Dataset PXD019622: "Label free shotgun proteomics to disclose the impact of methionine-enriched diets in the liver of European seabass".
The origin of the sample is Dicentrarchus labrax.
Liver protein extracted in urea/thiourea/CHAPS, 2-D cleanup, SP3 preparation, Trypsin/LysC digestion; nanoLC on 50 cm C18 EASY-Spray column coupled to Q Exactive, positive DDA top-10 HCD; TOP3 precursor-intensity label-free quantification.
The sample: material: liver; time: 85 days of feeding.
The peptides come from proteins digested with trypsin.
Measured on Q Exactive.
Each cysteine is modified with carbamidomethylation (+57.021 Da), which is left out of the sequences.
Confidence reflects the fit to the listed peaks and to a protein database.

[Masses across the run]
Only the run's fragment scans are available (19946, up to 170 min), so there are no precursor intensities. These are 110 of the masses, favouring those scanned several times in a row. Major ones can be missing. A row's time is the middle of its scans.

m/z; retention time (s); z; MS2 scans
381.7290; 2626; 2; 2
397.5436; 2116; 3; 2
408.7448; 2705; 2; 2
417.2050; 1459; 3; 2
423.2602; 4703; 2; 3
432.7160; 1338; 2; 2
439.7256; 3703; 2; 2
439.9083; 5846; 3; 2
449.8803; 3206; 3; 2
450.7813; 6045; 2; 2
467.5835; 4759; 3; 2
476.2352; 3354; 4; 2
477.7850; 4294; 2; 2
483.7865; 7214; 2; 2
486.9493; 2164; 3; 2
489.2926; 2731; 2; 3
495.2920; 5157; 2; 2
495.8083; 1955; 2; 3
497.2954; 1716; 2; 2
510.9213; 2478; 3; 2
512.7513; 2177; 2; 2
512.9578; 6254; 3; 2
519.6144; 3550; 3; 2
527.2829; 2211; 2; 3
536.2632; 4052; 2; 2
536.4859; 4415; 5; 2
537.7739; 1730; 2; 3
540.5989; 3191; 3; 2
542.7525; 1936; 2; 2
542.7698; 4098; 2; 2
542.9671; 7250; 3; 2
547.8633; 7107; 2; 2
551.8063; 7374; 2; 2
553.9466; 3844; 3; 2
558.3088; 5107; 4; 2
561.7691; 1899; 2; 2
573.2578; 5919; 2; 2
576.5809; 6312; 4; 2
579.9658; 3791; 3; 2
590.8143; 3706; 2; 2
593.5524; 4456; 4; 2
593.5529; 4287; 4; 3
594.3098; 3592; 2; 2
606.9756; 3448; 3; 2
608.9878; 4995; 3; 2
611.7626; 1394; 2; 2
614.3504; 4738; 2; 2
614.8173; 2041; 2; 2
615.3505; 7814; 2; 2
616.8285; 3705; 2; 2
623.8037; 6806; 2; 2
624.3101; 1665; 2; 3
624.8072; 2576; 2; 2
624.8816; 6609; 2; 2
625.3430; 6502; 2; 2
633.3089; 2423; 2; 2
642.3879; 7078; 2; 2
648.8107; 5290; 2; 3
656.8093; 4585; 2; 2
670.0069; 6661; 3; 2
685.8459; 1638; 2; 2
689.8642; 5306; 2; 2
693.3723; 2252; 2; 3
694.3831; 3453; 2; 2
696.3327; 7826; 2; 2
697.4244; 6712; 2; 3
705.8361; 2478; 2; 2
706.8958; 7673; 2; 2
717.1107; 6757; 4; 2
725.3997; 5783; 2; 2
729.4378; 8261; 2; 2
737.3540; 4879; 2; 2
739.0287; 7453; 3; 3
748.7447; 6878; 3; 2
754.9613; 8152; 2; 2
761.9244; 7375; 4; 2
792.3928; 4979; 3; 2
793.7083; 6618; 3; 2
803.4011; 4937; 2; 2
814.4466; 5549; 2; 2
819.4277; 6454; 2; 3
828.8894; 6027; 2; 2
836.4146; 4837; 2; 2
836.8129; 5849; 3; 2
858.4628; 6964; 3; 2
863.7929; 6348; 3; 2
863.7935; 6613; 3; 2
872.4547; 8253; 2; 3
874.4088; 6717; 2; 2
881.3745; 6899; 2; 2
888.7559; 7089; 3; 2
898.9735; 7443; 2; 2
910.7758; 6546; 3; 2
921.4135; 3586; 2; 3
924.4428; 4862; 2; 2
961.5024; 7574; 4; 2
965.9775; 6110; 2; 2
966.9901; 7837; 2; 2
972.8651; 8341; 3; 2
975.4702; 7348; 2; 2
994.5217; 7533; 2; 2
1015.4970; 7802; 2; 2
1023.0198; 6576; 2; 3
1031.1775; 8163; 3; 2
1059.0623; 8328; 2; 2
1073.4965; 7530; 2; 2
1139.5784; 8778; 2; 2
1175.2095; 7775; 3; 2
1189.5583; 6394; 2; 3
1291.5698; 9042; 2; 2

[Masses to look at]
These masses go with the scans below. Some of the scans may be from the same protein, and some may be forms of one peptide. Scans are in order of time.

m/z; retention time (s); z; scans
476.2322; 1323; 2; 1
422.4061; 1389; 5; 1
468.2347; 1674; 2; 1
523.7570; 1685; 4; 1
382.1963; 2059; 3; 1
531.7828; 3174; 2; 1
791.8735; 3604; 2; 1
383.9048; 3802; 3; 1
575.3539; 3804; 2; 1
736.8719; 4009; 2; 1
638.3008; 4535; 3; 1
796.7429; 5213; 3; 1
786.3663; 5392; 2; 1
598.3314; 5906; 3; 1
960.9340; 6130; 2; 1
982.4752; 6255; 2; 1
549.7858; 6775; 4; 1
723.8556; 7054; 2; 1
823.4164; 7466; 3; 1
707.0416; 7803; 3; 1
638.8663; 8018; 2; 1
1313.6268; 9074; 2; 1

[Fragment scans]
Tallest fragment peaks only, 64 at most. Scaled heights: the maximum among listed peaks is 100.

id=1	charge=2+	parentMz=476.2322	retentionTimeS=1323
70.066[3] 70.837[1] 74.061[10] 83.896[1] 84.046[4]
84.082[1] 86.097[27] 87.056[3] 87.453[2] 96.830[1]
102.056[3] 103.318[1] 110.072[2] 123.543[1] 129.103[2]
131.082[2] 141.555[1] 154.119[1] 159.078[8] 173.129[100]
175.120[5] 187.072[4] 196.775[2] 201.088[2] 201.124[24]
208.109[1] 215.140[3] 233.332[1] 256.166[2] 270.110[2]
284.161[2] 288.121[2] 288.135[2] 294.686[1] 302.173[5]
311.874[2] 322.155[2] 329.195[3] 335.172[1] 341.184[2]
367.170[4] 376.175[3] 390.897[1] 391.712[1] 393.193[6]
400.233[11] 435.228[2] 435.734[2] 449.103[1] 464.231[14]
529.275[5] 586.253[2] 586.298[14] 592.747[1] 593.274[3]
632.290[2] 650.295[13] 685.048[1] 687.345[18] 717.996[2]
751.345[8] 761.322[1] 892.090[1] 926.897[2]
Possible sequences: {"SLTGEAAM(+15.99)R": 0.99}
Marked peaks: 74.061 imm T, 84.046 imm E-H2O, 86.097 imm L/I, 102.056 imm E, 131.082 internal-TG-CO, 159.078 internal-TG, 173.129 a2, 175.120 y1, 187.072 internal-GE, 201.088 internal-EA, 201.124 b2, 215.140 internal-LT, 270.110 internal-TGE-H2O, 284.161 b3-H2O, 288.121 internal-TGE, 288.135 y5-H2O++, 302.173 b3, 322.155 y2, 329.195 y3-CH4SO, 341.184 b4-H2O, 367.170 y7-H2O++, 376.175 y7++, 393.193 y3, 400.233 y4-CH4SO, 464.231 y4, 529.275 y5-CH4SO, 586.298 y6-CH4SO, 593.274 y5, 632.290 y6-H2O, 650.295 y6, 687.345 y7-CH4SO, 751.345 y7

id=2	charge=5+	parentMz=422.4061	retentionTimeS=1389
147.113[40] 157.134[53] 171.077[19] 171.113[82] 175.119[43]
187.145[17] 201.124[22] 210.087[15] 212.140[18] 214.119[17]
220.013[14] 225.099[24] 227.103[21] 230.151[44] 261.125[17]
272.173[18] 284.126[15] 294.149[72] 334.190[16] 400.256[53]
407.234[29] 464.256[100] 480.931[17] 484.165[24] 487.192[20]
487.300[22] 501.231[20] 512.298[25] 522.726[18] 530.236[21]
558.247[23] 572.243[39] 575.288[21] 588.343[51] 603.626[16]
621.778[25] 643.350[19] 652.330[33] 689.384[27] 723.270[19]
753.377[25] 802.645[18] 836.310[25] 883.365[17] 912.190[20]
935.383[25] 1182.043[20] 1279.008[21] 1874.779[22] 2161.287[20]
Possible sequences: {"VAVNTHCHADHITSTGLM(+15.99)K": 0.90}
Marked peaks: 147.113 y1, 171.113 b2, 230.151 y2-CH4SO, 294.149 y2, 400.256 y4-CH4SO, 407.234 y3, 464.256 y4, 484.165 internal-CHAD, 621.778 b11++, 652.330 y6, 689.384 y7-CH4SO, 753.377 y7

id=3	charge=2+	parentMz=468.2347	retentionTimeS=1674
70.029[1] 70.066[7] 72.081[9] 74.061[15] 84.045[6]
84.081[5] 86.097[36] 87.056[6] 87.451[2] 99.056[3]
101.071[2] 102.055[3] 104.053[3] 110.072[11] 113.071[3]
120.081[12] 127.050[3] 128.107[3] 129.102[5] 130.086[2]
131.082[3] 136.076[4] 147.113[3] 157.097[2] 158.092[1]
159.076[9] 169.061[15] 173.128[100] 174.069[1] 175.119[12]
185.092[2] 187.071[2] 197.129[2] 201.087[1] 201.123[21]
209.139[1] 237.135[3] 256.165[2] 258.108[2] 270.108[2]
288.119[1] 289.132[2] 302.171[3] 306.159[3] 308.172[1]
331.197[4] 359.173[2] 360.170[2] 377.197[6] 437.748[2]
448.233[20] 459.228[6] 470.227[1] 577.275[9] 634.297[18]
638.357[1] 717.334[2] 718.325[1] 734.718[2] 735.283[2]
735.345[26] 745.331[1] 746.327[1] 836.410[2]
Against scan 1, this peptide measures about 16.00 Da lighter. The peaks in common include that scan's b2, b3 and y1. Shifted by that mass: that scan's y2 to 306.159, y3 to 377.197, y4 to 448.233, y5 to 577.275, y6 to 634.297.
Possible sequences: {"SLTGEAAMR": 0.99}
Marked peaks: 74.061 imm T, 84.045 imm E-H2O, 86.097 imm L/I, 102.055 imm E, 104.053 imm M, 131.082 internal-TG-CO, 158.092 y1-NH3, 159.076 internal-TG, 169.061 internal-GE-H2O, 173.128 a2, 175.119 y1, 187.071 internal-GE, 201.087 internal-EA, 201.123 b2, 258.108 internal-GEA, 270.108 internal-TGE-H2O, 288.119 internal-TGE, 289.132 y2-NH3, 302.171 b3, 306.159 y2, 359.173 y7-H2O++, 360.170 y3-NH3, 377.197 y3, 448.233 y4, 459.228 p-H2O++, 470.227 b5-H2O, 577.275 y5, 634.297 y6, 717.334 y7-H2O, 718.325 y7-NH3, 735.345 y7

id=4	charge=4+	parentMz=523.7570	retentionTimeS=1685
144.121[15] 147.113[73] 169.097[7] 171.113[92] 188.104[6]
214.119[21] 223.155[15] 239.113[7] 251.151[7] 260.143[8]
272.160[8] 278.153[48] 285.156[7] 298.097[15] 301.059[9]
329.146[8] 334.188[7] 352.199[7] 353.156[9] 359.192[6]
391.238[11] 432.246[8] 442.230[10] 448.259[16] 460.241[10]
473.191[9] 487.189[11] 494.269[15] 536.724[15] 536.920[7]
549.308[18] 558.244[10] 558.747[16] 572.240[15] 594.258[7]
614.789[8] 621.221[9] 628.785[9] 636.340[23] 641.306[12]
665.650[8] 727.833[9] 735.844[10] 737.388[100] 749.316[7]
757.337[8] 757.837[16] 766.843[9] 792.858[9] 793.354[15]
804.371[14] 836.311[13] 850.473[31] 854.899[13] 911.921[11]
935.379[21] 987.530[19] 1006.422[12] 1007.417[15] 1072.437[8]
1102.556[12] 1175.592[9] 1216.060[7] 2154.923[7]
Compared with scan 2, this peptide measures about 16.00 Da lighter. The peaks in common include that scan's b2 and y1. Moved by the same mass: scan 2's y2 to 278.153, y3 to 391.238, y4 to 448.259, y6 to 636.340, y7 to 737.388.
Possible sequences: {"VAVNTHCHADHITSTGLMK": 0.99}
Marked peaks: 147.113 y1, 171.113 b2, 214.119 internal-VN, 223.155 internal-HI-CO, 239.113 internal-TH, 251.151 internal-HI, 260.143 y2-H2O, 272.160 internal-TGL, 278.153 y2, 285.156 internal-AVN, 298.097 internal-HC, 334.188 internal-HIT-H2O, 352.199 internal-HIT, 353.156 internal-NTH, 359.192 internal-STGL, 391.238 y3, 448.259 y4, 494.269 y9++, 549.308 y5, 636.340 y6, 641.306 y17+++, 735.844 y13++, 737.388 y7, 804.371 y14++, 850.473 y8, 854.899 y15++, 911.921 y16++, 987.530 y9, 1102.556 y10

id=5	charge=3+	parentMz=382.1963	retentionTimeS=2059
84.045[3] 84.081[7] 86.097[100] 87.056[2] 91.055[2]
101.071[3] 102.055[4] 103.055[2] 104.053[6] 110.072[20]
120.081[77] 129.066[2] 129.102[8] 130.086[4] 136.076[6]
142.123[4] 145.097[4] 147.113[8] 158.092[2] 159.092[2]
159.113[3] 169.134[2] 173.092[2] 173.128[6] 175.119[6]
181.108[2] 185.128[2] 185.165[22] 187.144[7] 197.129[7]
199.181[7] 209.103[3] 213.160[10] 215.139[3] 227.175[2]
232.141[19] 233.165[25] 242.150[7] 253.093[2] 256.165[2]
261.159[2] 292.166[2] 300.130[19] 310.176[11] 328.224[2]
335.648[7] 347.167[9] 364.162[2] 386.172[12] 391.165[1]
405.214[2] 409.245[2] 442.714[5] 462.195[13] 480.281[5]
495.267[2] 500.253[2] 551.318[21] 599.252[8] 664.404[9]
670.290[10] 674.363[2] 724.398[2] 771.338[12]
Possible sequences: {"FIITAHDDGR": 0.99}
Marked peaks: 86.097 imm L/I, 110.072 imm H, 120.081 imm F, 145.097 internal-TA-CO, 158.092 y1-NH3, 173.092 internal-TA, 175.119 y1, 181.108 internal-AH-CO, 187.144 internal-IT-CO, 197.129 internal-IT-H2O, 199.181 internal-II-CO, 209.103 internal-AH, 215.139 internal-IT, 227.175 internal-II, 232.141 y2, 233.165 a2, 253.093 internal-HD, 261.159 b2, 300.130 y5++, 328.224 internal-IIT, 335.648 y6++, 347.167 y3, 386.172 y7++, 442.714 y8++, 462.195 y4, 599.252 y5, 670.290 y6, 771.338 y7

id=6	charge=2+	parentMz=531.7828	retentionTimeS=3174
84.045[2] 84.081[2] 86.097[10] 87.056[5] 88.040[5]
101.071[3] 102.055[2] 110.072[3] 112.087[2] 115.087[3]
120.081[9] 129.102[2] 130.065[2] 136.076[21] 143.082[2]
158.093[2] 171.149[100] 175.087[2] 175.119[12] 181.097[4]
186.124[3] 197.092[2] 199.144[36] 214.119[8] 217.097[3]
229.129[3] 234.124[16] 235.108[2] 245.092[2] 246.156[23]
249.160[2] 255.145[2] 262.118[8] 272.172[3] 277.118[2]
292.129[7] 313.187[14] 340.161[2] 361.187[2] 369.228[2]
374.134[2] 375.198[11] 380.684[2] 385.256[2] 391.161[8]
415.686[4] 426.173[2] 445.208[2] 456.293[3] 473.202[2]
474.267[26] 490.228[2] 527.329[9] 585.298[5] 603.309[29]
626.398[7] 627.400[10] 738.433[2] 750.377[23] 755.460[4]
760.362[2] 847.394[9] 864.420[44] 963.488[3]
Possible sequences: {"VVNFEVEAR": 0.99}
Marked peaks: 84.045 imm E-H2O, 87.056 imm N, 102.055 imm E, 112.087 imm R-NH3, 120.081 imm F, 158.093 y1-NH3, 171.149 a2, 175.119 y1, 186.124 internal-VN-CO, 199.144 b2, 214.119 internal-VN, 229.129 y2-NH3, 234.124 internal-NF-CO, 246.156 y2, 262.118 internal-NF, 277.118 internal-FE, 313.187 b3, 361.187 internal-VNF, 375.198 y3, 391.161 internal-NFE, 474.267 y4, 490.228 internal-VNFE, 585.298 y5-H2O, 603.309 y5, 750.377 y6, 847.394 y7-NH3, 864.420 y7, 963.488 y8
Further peaks fit a co-eluting peptide: AAYQVAALPR, charge 2, m/z 530.30; its peaks: 143.082 b2, 272.172 y2, 385.256 y3, 456.293 y4, 527.329 y5, 626.398 y6

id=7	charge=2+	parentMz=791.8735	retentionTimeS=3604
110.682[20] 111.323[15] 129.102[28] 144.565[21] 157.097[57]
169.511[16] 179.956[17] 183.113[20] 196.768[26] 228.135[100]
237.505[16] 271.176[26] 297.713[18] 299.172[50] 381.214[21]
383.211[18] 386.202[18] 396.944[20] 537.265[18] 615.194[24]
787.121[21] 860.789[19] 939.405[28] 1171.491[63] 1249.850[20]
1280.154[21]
Possible sequences: {"GVAAITMDEEYQQK": 0.90}
Marked peaks: 129.102 a2, 157.097 b2, 228.135 b3, 271.176 a4, 299.172 b4, 386.202 y3-NH3, 939.405 y7, 1171.491 y9

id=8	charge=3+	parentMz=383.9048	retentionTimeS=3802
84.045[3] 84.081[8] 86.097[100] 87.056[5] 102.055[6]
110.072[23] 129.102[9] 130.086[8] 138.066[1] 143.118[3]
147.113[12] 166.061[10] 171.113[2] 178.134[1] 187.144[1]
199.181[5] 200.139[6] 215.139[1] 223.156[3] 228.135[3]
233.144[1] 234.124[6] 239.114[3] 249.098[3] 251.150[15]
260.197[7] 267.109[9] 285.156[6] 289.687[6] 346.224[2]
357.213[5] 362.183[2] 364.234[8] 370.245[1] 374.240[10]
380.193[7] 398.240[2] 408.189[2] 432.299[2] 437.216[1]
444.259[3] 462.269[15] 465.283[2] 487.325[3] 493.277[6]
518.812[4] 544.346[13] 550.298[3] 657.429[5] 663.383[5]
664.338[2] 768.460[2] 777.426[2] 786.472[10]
Possible sequences: {"LIHELGLNLK": 0.99}
Marked peaks: 84.045 imm E-H2O, 84.081 imm K-NH3, 86.097 imm L/I, 87.056 imm N, 102.055 imm E, 110.072 imm H, 129.102 y1-H2O, 130.086 y1-NH3, 143.118 internal-LG-CO, 147.113 y1, 171.113 internal-LG, 199.181 a2, 200.139 internal-LN-CO, 223.156 internal-IH-CO, 228.135 internal-LN, 239.114 internal-HE-CO, 249.098 internal-HE-H2O, 251.150 internal-IH, 260.197 y2, 267.109 internal-HE, 285.156 internal-GLN, 346.224 b3-H2O, 357.213 y3-NH3, 362.183 internal-IHE-H2O, 364.234 b3, 374.240 y3, 380.193 internal-IHE, 398.240 internal-LGLN, 437.216 internal-HELG, 462.269 y8++, 465.283 a4, 487.325 y4, 493.277 b4, 518.812 y9++, 544.346 y5, 657.429 y6, 663.383 b6, 768.460 y7-H2O, 786.472 y7

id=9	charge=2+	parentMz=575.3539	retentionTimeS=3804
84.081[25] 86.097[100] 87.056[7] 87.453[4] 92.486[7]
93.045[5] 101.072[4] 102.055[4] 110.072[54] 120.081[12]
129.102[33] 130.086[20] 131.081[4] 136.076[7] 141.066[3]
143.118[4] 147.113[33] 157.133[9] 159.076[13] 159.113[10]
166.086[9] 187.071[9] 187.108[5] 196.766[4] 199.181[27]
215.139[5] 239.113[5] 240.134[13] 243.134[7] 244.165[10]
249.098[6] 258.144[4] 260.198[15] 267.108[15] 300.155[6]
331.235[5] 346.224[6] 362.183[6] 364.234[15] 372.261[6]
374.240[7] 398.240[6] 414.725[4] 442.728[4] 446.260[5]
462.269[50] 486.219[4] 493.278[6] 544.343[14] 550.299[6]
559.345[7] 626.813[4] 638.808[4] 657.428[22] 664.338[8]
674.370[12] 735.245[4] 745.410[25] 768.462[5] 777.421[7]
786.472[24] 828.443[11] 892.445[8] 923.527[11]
Same neutral mass as scan 8, at another charge and at about the same time. Recurring here: that scan's b4, y1, y2, y3, y5, y6, y7 and y8++.
Possible sequences: {"LIHELGLNLK": 0.99}
Marked peaks: 84.081 imm K-NH3, 86.097 imm L/I, 87.056 imm N, 102.055 imm E, 110.072 imm H, 129.102 y1-H2O, 130.086 y1-NH3, 147.113 y1, 199.181 a2, 215.139 internal-EL-CO, 239.113 internal-HE-CO, 243.134 internal-EL, 249.098 internal-HE-H2O, 260.198 y2, 267.108 internal-HE, 300.155 internal-ELG, 346.224 b3-H2O, 364.234 b3, 374.240 y3, 398.240 internal-LGLN, 462.269 y8++, 493.278 b4, 544.343 y5, 657.428 y6, 768.462 y7-H2O, 786.472 y7, 923.527 y8

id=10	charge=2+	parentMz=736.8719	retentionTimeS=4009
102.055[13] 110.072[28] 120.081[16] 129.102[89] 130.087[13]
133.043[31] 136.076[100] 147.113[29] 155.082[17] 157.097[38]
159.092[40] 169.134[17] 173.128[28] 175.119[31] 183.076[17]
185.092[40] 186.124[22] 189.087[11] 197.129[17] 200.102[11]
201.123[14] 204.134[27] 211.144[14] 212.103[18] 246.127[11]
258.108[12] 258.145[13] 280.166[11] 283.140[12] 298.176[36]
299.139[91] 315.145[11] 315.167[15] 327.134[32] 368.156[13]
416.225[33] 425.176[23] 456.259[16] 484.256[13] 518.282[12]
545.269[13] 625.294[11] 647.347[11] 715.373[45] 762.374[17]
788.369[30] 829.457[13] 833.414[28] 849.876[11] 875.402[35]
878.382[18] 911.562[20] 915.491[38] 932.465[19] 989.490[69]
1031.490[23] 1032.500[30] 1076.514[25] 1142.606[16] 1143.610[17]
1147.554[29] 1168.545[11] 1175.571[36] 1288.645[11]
Possible sequences: {"SPLWGSQAQEIEK": 0.99}
Marked peaks: 102.055 imm E, 129.102 y1-H2O, 130.087 y1-NH3, 147.113 y1, 157.097 a2, 159.092 imm W, 185.092 b2, 258.145 y2-H2O, 280.166 b3-H2O, 298.176 b3, 456.259 a4, 484.256 b4, 518.282 y4, 932.465 y8, 989.490 y9, 1175.571 y10, 1288.645 y11
Further peaks fit a co-eluting peptide: YYAGWADKWEGK, charge 2, m/z 737.34; its peaks: 204.134 y2, 327.134 b2, 647.347 y5, 762.374 y6, 833.414 y7, 1076.514 y9, 1147.554 y10

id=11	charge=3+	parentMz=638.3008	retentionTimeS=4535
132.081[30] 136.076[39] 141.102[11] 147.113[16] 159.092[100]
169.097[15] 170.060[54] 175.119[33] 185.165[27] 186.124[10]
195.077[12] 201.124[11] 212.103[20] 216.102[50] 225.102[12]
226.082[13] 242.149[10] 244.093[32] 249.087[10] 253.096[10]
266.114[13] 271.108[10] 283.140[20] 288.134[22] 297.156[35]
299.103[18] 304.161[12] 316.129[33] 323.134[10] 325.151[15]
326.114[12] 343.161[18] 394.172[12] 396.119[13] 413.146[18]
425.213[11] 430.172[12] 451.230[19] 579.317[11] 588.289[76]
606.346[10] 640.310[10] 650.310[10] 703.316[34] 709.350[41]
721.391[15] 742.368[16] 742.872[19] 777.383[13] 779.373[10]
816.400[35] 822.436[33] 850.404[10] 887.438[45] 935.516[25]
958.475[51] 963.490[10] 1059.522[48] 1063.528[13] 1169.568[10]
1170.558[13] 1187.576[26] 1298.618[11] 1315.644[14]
Possible sequences: {"WENPAQQTAALDHFER": 0.99}
Marked peaks: 141.102 internal-PA-CO, 159.092 imm W, 169.097 internal-PA, 175.119 y1, 212.103 internal-NP, 226.082 internal-EN-H2O, 244.093 internal-EN, 283.140 internal-NPA, 288.134 a2, 297.156 internal-PAQ, 304.161 y2, 316.129 b2, 413.146 b3-NH3, 425.213 internal-PAQQ, 430.172 b3, 451.230 y3, 588.289 y4, 703.316 y5, 742.368 y13++, 742.872 y13++ 13C, 816.400 y6, 887.438 y7, 958.475 y8, 1059.522 y9, 1169.568 y10-H2O, 1170.558 y10-NH3, 1187.576 y10, 1298.618 y11-NH3, 1315.644 y11

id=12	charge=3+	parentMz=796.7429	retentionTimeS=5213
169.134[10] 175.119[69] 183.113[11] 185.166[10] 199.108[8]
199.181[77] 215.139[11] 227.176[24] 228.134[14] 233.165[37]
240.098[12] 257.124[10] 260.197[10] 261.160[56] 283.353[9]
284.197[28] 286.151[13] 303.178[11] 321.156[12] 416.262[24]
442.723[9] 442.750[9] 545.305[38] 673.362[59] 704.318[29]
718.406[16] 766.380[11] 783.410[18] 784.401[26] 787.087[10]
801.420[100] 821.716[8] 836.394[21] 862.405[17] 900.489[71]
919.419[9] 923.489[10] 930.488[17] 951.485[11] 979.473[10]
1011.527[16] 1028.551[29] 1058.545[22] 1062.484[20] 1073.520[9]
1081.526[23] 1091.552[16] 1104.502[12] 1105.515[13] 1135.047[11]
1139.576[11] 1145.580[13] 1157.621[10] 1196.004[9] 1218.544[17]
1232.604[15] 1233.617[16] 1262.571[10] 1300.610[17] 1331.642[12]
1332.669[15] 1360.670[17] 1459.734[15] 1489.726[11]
Possible sequences: {"LLGFMRPDGASSQQVQQELQR": 0.99}
Marked peaks: 175.119 y1, 199.181 a2, 227.176 b2, 228.134 internal-QV, 257.124 internal-QQ, 284.197 b3, 286.151 y2-NH3, 303.178 y2, 416.262 y3, 545.305 y4, 673.362 y5, 718.406 b6, 783.410 y6-H2O, 784.401 y6-NH3, 801.420 y6, 900.489 y7, 930.488 b8, 979.473 y17++, 1011.527 y8-NH3, 1028.551 y8, 1058.545 b10, 1081.526 y19++, 1139.576 y9-NH3, 1145.580 b11, 1232.604 b12, 1233.617 b12 13C, 1332.669 a13, 1360.670 b13

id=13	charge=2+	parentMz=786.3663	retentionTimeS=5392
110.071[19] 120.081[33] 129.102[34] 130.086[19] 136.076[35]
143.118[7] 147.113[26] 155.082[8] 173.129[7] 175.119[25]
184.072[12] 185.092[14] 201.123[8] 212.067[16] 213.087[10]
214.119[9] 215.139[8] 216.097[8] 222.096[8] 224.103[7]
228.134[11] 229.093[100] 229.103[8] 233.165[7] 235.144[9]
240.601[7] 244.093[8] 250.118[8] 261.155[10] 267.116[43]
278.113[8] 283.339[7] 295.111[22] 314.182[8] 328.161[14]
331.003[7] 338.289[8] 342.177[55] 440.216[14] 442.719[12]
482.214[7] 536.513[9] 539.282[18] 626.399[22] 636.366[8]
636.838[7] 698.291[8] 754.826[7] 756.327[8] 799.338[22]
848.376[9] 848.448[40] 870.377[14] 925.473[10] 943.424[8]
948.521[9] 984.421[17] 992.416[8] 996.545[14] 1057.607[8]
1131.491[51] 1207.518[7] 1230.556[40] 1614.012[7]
Possible sequences: {"NNIVFNATSEFCR": 0.99}
Marked peaks: 120.081 imm F, 175.119 y1, 212.067 b2-NH3, 229.093 b2, 314.182 a3, 342.177 b3, 482.214 y3, 698.291 y5, 799.338 y6, 870.377 y7, 984.421 y8, 1131.491 y9, 1230.556 y10

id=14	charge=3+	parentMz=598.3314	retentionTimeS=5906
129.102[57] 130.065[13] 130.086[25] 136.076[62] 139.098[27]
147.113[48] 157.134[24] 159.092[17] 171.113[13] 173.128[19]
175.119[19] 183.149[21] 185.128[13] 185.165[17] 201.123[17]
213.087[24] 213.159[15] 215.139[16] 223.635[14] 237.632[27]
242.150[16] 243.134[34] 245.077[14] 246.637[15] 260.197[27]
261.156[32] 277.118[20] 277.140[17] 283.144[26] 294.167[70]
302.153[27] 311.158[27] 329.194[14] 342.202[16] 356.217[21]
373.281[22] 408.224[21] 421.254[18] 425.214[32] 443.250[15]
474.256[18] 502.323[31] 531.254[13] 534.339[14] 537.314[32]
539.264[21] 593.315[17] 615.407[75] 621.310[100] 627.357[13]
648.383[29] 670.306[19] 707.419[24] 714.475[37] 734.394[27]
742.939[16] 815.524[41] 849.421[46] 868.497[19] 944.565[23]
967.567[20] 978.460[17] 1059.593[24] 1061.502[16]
Possible sequences: no confident match

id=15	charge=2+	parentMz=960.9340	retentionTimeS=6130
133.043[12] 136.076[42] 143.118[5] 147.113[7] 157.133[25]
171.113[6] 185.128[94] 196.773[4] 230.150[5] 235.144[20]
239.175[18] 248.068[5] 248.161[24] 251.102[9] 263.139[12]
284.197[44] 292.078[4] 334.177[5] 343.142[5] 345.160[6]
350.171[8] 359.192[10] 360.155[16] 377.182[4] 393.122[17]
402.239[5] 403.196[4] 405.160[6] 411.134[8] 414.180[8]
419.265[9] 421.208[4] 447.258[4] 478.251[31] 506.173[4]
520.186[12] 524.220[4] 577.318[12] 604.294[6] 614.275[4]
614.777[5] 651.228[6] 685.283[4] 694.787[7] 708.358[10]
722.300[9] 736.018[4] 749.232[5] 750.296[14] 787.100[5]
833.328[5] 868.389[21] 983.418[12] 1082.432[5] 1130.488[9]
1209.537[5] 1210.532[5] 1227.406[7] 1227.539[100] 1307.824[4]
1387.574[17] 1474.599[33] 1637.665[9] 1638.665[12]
Possible sequences: {"IAVYSCPFDCMVTETK": 0.99}
Marked peaks: 133.043 imm C(cam), 136.076 imm Y, 143.118 internal-AV-CO, 147.113 y1, 157.133 a2, 171.113 internal-AV, 185.128 b2, 230.150 y2-H2O, 235.144 internal-VY-CO, 248.068 internal-SC, 248.161 y2, 251.102 internal-YS, 263.139 internal-VY, 284.197 b3, 292.078 internal-CM, 334.177 internal-AVY, 350.171 internal-VYS, 359.192 y3-H2O, 360.155 internal-PFD, 393.122 internal-YSC-H2O, 405.160 internal-CPF, 411.134 internal-YSC, 419.265 a4, 421.208 internal-AVYS, 447.258 b4, 478.251 y4, 506.173 internal-DCMV, 520.186 internal-CPFD, 577.318 y5, 614.275 y10++, 614.777 y10++ 13C, 651.228 internal-PFDCM, 685.283 y11-H2O++, 708.358 y6, 750.296 internal-PFDCMV, 868.389 y7, 983.418 y8, 1130.488 y9, 1209.537 y10-H2O, 1210.532 y10-H2O 13C, 1227.539 y10, 1387.574 y11, 1474.599 y12, 1637.665 y13, 1638.665 y13 13C

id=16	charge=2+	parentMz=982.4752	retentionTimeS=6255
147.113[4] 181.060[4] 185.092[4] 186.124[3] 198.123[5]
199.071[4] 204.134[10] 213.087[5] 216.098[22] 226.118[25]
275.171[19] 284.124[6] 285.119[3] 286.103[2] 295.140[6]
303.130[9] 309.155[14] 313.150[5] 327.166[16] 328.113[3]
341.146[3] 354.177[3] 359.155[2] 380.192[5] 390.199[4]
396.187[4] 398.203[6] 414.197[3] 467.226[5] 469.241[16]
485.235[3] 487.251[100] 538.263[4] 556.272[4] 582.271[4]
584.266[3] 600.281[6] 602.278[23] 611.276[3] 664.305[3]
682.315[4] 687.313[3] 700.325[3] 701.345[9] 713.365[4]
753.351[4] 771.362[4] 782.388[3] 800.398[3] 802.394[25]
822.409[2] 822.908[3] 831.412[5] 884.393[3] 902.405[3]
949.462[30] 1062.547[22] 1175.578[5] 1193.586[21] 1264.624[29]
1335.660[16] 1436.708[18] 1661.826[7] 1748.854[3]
Possible sequences: {"SQSPQTAAMLFTVDPDAGK": 0.99}
Marked peaks: 147.113 y1, 185.092 internal-SP, 186.124 y2-H2O, 198.123 internal-PQ-CO, 199.071 b2-NH3, 204.134 y2, 213.087 internal-DP, 216.098 b2, 226.118 internal-PQ, 275.171 y3, 284.124 internal-PDA, 285.119 b3-H2O, 286.103 b3-NH3, 295.140 internal-QSP-H2O, 303.130 b3, 309.155 internal-PQT-H2O, 313.150 internal-QSP, 327.166 internal-PQT, 328.113 internal-DPD, 341.146 internal-PDAG, 390.199 y4, 398.203 internal-PQTA, 414.197 internal-SPQT, 469.241 y5-H2O, 487.251 y5, 584.266 y6-H2O, 600.281 internal-PQTAAM, 602.278 y6, 611.276 b6-H2O, 682.315 b7-H2O, 700.325 b7, 701.345 y7, 753.351 b8-H2O, 771.362 b8, 802.394 y8, 822.409 y16-H2O++, 822.908 y16-NH3++, 831.412 y16++, 884.393 b9-H2O, 902.405 b9, 949.462 y9, 1062.547 y10, 1175.578 y11-H2O, 1193.586 y11, 1264.624 y12, 1335.660 y13, 1436.708 y14, 1661.826 y16, 1748.854 y17

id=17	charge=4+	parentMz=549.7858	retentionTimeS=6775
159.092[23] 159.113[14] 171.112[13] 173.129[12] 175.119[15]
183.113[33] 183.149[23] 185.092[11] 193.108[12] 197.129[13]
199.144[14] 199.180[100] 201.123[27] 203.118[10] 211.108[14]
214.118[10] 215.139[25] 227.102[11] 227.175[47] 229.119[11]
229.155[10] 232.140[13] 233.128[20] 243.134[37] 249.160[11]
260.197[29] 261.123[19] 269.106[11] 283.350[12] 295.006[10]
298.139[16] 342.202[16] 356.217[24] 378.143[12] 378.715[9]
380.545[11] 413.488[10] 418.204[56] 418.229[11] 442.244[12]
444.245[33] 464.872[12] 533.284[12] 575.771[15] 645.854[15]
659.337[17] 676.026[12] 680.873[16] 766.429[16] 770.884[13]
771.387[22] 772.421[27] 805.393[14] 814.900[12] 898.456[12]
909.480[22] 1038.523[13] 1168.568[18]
Possible sequences: {"LLEVNSPYLEEHLMHMIK": 0.90}
Marked peaks: 199.180 a2, 227.175 b2, 260.197 y2, 342.202 internal-LEV, 356.217 b3, 575.771 y9-NH3++, 659.337 y5, 770.884 y12++, 771.387 y12++ 13C, 772.421 y6, 805.393 y13-H2O++, 909.480 y7, 1038.523 y8

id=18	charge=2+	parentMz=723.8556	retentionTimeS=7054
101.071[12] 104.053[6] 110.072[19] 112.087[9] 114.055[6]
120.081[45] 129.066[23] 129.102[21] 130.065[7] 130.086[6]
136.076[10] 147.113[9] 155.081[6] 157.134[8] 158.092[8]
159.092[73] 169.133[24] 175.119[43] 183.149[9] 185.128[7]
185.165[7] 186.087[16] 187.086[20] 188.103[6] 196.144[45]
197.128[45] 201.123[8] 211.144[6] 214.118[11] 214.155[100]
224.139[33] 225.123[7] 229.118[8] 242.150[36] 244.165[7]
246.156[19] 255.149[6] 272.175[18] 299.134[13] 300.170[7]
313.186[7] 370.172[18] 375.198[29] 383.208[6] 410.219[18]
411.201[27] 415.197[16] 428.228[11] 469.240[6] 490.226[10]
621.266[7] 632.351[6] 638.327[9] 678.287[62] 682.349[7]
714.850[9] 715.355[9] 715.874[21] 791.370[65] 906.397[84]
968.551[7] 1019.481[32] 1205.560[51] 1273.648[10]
Possible sequences: {"QIWIDLGMDEAR": 0.99}
Marked peaks: 101.071 a1, 104.053 imm M, 112.087 imm R-NH3, 158.092 y1-NH3, 159.092 imm W, 175.119 y1, 201.123 internal-ID-CO, 214.155 a2, 224.139 b2-H2O, 225.123 b2-NH3, 229.118 internal-ID, 242.150 b2, 246.156 y2, 272.175 internal-IW-CO, 300.170 internal-IW, 375.198 y3, 410.219 b3-H2O, 411.201 b3-NH3, 415.197 internal-WID, 428.228 b3, 490.226 y4, 621.266 y5, 638.327 b5-H2O, 678.287 y6, 714.850 p-H2O++, 715.355 p-H2O++ 13C, 791.370 y7, 906.397 y8, 1019.481 y9, 1205.560 y10

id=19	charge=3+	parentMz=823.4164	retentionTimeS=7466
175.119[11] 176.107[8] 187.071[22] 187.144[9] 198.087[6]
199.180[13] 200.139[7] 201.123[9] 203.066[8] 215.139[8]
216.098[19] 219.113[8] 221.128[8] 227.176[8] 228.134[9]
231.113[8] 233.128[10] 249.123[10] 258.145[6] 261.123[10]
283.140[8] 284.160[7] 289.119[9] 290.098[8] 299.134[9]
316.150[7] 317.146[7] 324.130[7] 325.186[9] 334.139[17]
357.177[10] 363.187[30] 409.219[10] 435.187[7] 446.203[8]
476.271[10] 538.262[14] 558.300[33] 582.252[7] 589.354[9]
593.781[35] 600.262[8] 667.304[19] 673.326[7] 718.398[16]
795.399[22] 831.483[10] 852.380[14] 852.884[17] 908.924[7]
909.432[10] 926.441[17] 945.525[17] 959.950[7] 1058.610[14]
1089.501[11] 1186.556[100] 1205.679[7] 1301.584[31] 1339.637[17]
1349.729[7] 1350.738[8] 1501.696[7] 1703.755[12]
Possible sequences: {"GTTSGNVYGPGQGSFLNIELISEK": 0.90}
Marked peaks: 258.145 y2-H2O, 363.187 y3, 476.271 y4, 589.354 y5, 600.262 b7-NH3, 718.398 y6, 831.483 y7, 945.525 y8, 1058.610 y9, 1205.679 y10, 1349.729 y12, 1350.738 y12 13C
Further peaks fit a co-eluting peptide: DAFTNTLSDSIDPYMKEESFR, charge 3, m/z 822.71; its peaks: 175.119 y1, 187.071 b2, 334.139 b3, 409.219 y3, 435.187 b4, 538.262 y4, 667.304 y5, 795.399 y6, 926.441 y7, 1089.501 y8, 1186.556 y9, 1301.584 y10, 1501.696 y12, 1703.755 y14

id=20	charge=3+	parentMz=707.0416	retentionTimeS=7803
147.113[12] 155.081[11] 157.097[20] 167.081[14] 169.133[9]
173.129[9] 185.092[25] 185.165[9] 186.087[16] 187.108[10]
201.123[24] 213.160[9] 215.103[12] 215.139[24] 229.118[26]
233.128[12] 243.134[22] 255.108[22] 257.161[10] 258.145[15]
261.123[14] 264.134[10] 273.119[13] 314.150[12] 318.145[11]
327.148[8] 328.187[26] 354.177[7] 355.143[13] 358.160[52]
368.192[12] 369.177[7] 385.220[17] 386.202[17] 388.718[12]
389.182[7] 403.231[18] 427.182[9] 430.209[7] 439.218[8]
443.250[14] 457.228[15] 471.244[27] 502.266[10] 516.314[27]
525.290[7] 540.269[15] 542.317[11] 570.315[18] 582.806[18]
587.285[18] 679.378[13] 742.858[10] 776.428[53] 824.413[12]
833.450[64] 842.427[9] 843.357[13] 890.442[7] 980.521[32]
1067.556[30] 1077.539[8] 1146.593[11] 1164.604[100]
Possible sequences: {"LEDLVGQSLPSFGPYLQQK": 0.99}
Marked peaks: 147.113 y1, 155.081 internal-GP, 157.097 internal-VG, 167.081 internal-PS-H2O, 173.129 internal-SL-CO, 185.092 internal-PS, 185.165 internal-LV-CO, 186.087 internal-GQ, 201.123 internal-SL, 213.160 internal-LV, 215.139 a2, 229.118 internal-DL, 233.128 internal-PY-CO, 243.134 b2, 255.108 internal-GQS-H2O, 257.161 y2-H2O, 258.145 y2-NH3, 261.123 internal-PY, 273.119 internal-GQS, 318.145 internal-GPY, 328.187 internal-DLV, 358.160 b3, 385.220 y3-H2O, 386.202 y3-NH3, 388.718 y6++, 389.182 internal-PSFG, 403.231 y3, 443.250 a4, 457.228 internal-EDLV, 471.244 b4, 502.266 internal-PYLQ, 516.314 y4, 542.317 a5, 570.315 b5, 582.806 y10++, 679.378 y5, 776.428 y6, 824.413 b8-H2O, 833.450 y7, 842.427 b8, 980.521 y8, 1067.556 y9, 1146.593 y10-H2O, 1164.604 y10

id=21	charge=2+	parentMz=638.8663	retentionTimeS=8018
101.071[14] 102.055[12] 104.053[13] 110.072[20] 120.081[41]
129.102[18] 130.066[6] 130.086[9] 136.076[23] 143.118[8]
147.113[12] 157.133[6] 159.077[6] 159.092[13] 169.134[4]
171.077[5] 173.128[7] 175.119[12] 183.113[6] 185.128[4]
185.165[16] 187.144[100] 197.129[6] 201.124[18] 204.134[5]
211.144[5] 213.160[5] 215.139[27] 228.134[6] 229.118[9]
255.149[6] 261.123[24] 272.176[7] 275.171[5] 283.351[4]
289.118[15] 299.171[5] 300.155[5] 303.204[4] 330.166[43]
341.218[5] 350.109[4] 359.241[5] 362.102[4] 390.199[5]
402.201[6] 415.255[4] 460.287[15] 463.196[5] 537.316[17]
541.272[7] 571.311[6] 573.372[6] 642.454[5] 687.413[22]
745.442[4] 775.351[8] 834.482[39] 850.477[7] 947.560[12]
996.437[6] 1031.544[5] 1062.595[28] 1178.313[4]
Possible sequences: {"TLDIFNITLAR": 0.99}
Marked peaks: 120.081 imm F, 157.133 internal-LA-CO, 175.119 y1, 185.128 internal-LA, 187.144 a2, 197.129 b2-H2O, 201.124 internal-LD-CO, 215.139 b2, 228.134 internal-NI, 229.118 internal-LD, 330.166 b3, 359.241 y3, 460.287 y4, 573.372 y5, 687.413 y6, 834.482 y7, 947.560 y8, 1062.595 y9

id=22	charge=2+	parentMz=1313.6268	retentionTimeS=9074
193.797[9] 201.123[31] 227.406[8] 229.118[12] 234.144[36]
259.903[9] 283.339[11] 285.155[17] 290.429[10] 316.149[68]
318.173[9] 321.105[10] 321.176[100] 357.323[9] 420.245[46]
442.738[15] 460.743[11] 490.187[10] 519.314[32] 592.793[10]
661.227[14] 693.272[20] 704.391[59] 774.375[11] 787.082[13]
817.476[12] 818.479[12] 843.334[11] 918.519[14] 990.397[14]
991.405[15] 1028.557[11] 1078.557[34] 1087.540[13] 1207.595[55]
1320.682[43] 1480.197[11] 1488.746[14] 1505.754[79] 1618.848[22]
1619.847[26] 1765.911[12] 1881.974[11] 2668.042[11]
Possible sequences: {"TVDLSDDDFLGQLECTLGQVVSSK": 0.99}
Marked peaks: 201.123 b2, 229.118 internal-DL, 234.144 y2, 285.155 internal-GQV, 316.149 b3, 321.176 y3, 420.245 y4, 519.314 y5, 704.391 y7, 817.476 y8, 818.479 y8 13C, 843.334 b8-H2O, 918.519 y9, 990.397 b9-H2O, 991.405 b9-H2O 13C, 1078.557 y10, 1207.595 y11, 1320.682 y12, 1488.746 y14-NH3, 1505.754 y14, 1618.848 y15, 1619.847 y15 13C, 1765.911 y16

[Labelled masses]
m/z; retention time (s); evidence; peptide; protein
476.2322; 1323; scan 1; SLTGEAAM(+15.99)R; Copine-3 (A0A8C4H1V0)
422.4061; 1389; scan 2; VAVNTHCHADHITSTGLM(+15.99)K; ethe1
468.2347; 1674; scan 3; SLTGEAAMR; Copine-3 (A0A8C4H1V0)
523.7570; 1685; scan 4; VAVNTHCHADHITSTGLMK; ethe1
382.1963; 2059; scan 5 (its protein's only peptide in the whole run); FIITAHDDGR; fscn1a (rests on one peptide)
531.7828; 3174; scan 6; VVNFEVEAR; Copine-3 (A0A8C4H1V0)
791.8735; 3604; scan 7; GVAAITMDEEYQQK; vps13a
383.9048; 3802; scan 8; LIHELGLNLK; ethe1
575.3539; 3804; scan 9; LIHELGLNLK; ethe1
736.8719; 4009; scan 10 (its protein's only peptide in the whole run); SPLWGSQAQEIEK; palm3 (rests on one peptide)
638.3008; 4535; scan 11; WENPAQQTAALDHFER; prkacaa
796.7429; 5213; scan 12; LLGFMRPDGASSQQVQQELQR; nup155
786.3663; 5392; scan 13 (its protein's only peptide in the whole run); NNIVFNATSEFCR; sart1 (rests on one peptide)
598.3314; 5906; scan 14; unknown; -
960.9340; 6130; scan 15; IAVYSCPFDCMVTETK; cct8
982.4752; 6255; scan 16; SQSPQTAAMLFTVDPDAGK; AARS
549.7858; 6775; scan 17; LLEVNSPYLEEHLMHMIK; nup155
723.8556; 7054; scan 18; QIWIDLGMDEAR; AARS
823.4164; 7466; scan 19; GTTSGNVYGPGQGSFLNIELISEK; dpydb
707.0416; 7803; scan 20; LEDLVGQSLPSFGPYLQQK; dpydb
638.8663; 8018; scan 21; TLDIFNITLAR; vps13a
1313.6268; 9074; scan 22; TVDLSDDDFLGQLECTLGQVVSSK; Copine-3 (A0A8C4H1V0)

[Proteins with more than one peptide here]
- Scans 1, 3, 6 and 22: 3 peptides of Copine-3 (A0A8C4H1V0). These scans cover residues 111-134, 165-173 and 503-511 of its 566 residues.
- Scans 2, 4, 8 and 9: 2 peptides of Persulfide dioxygenase ETHE1, mitochondrial (ethe1, A0A8P4KDW4). These scans cover residues 107-135 of its 295 residues.
- Scans 7 and 21: 2 peptides of Vacuolar protein sorting 13 homolog A (vps13a, A0A8P4KI59). These scans cover residues 392-402 and 3030-3043 of its 3185 residues.
- Scans 12 and 17: 2 peptides of Nuclear pore complex protein Nup155 (nup155, A0A8C4EXC7). These scans cover residues 727-747 and 1035-1052 of its 1375 residues.
- Scans 16 and 18: 2 peptides of Alanine--tRNA ligase (AARS, A0A8C4ETP0). These scans cover residues 190-201 and 916-934 of its 1002 residues.
- Scans 19 and 20: 2 peptides of Dihydropyrimidine dehydrogenase [NADP(+)] (dpydb, A0A8C4DAH5). These scans cover residues 590-613 and 864-882 of its 1025 residues.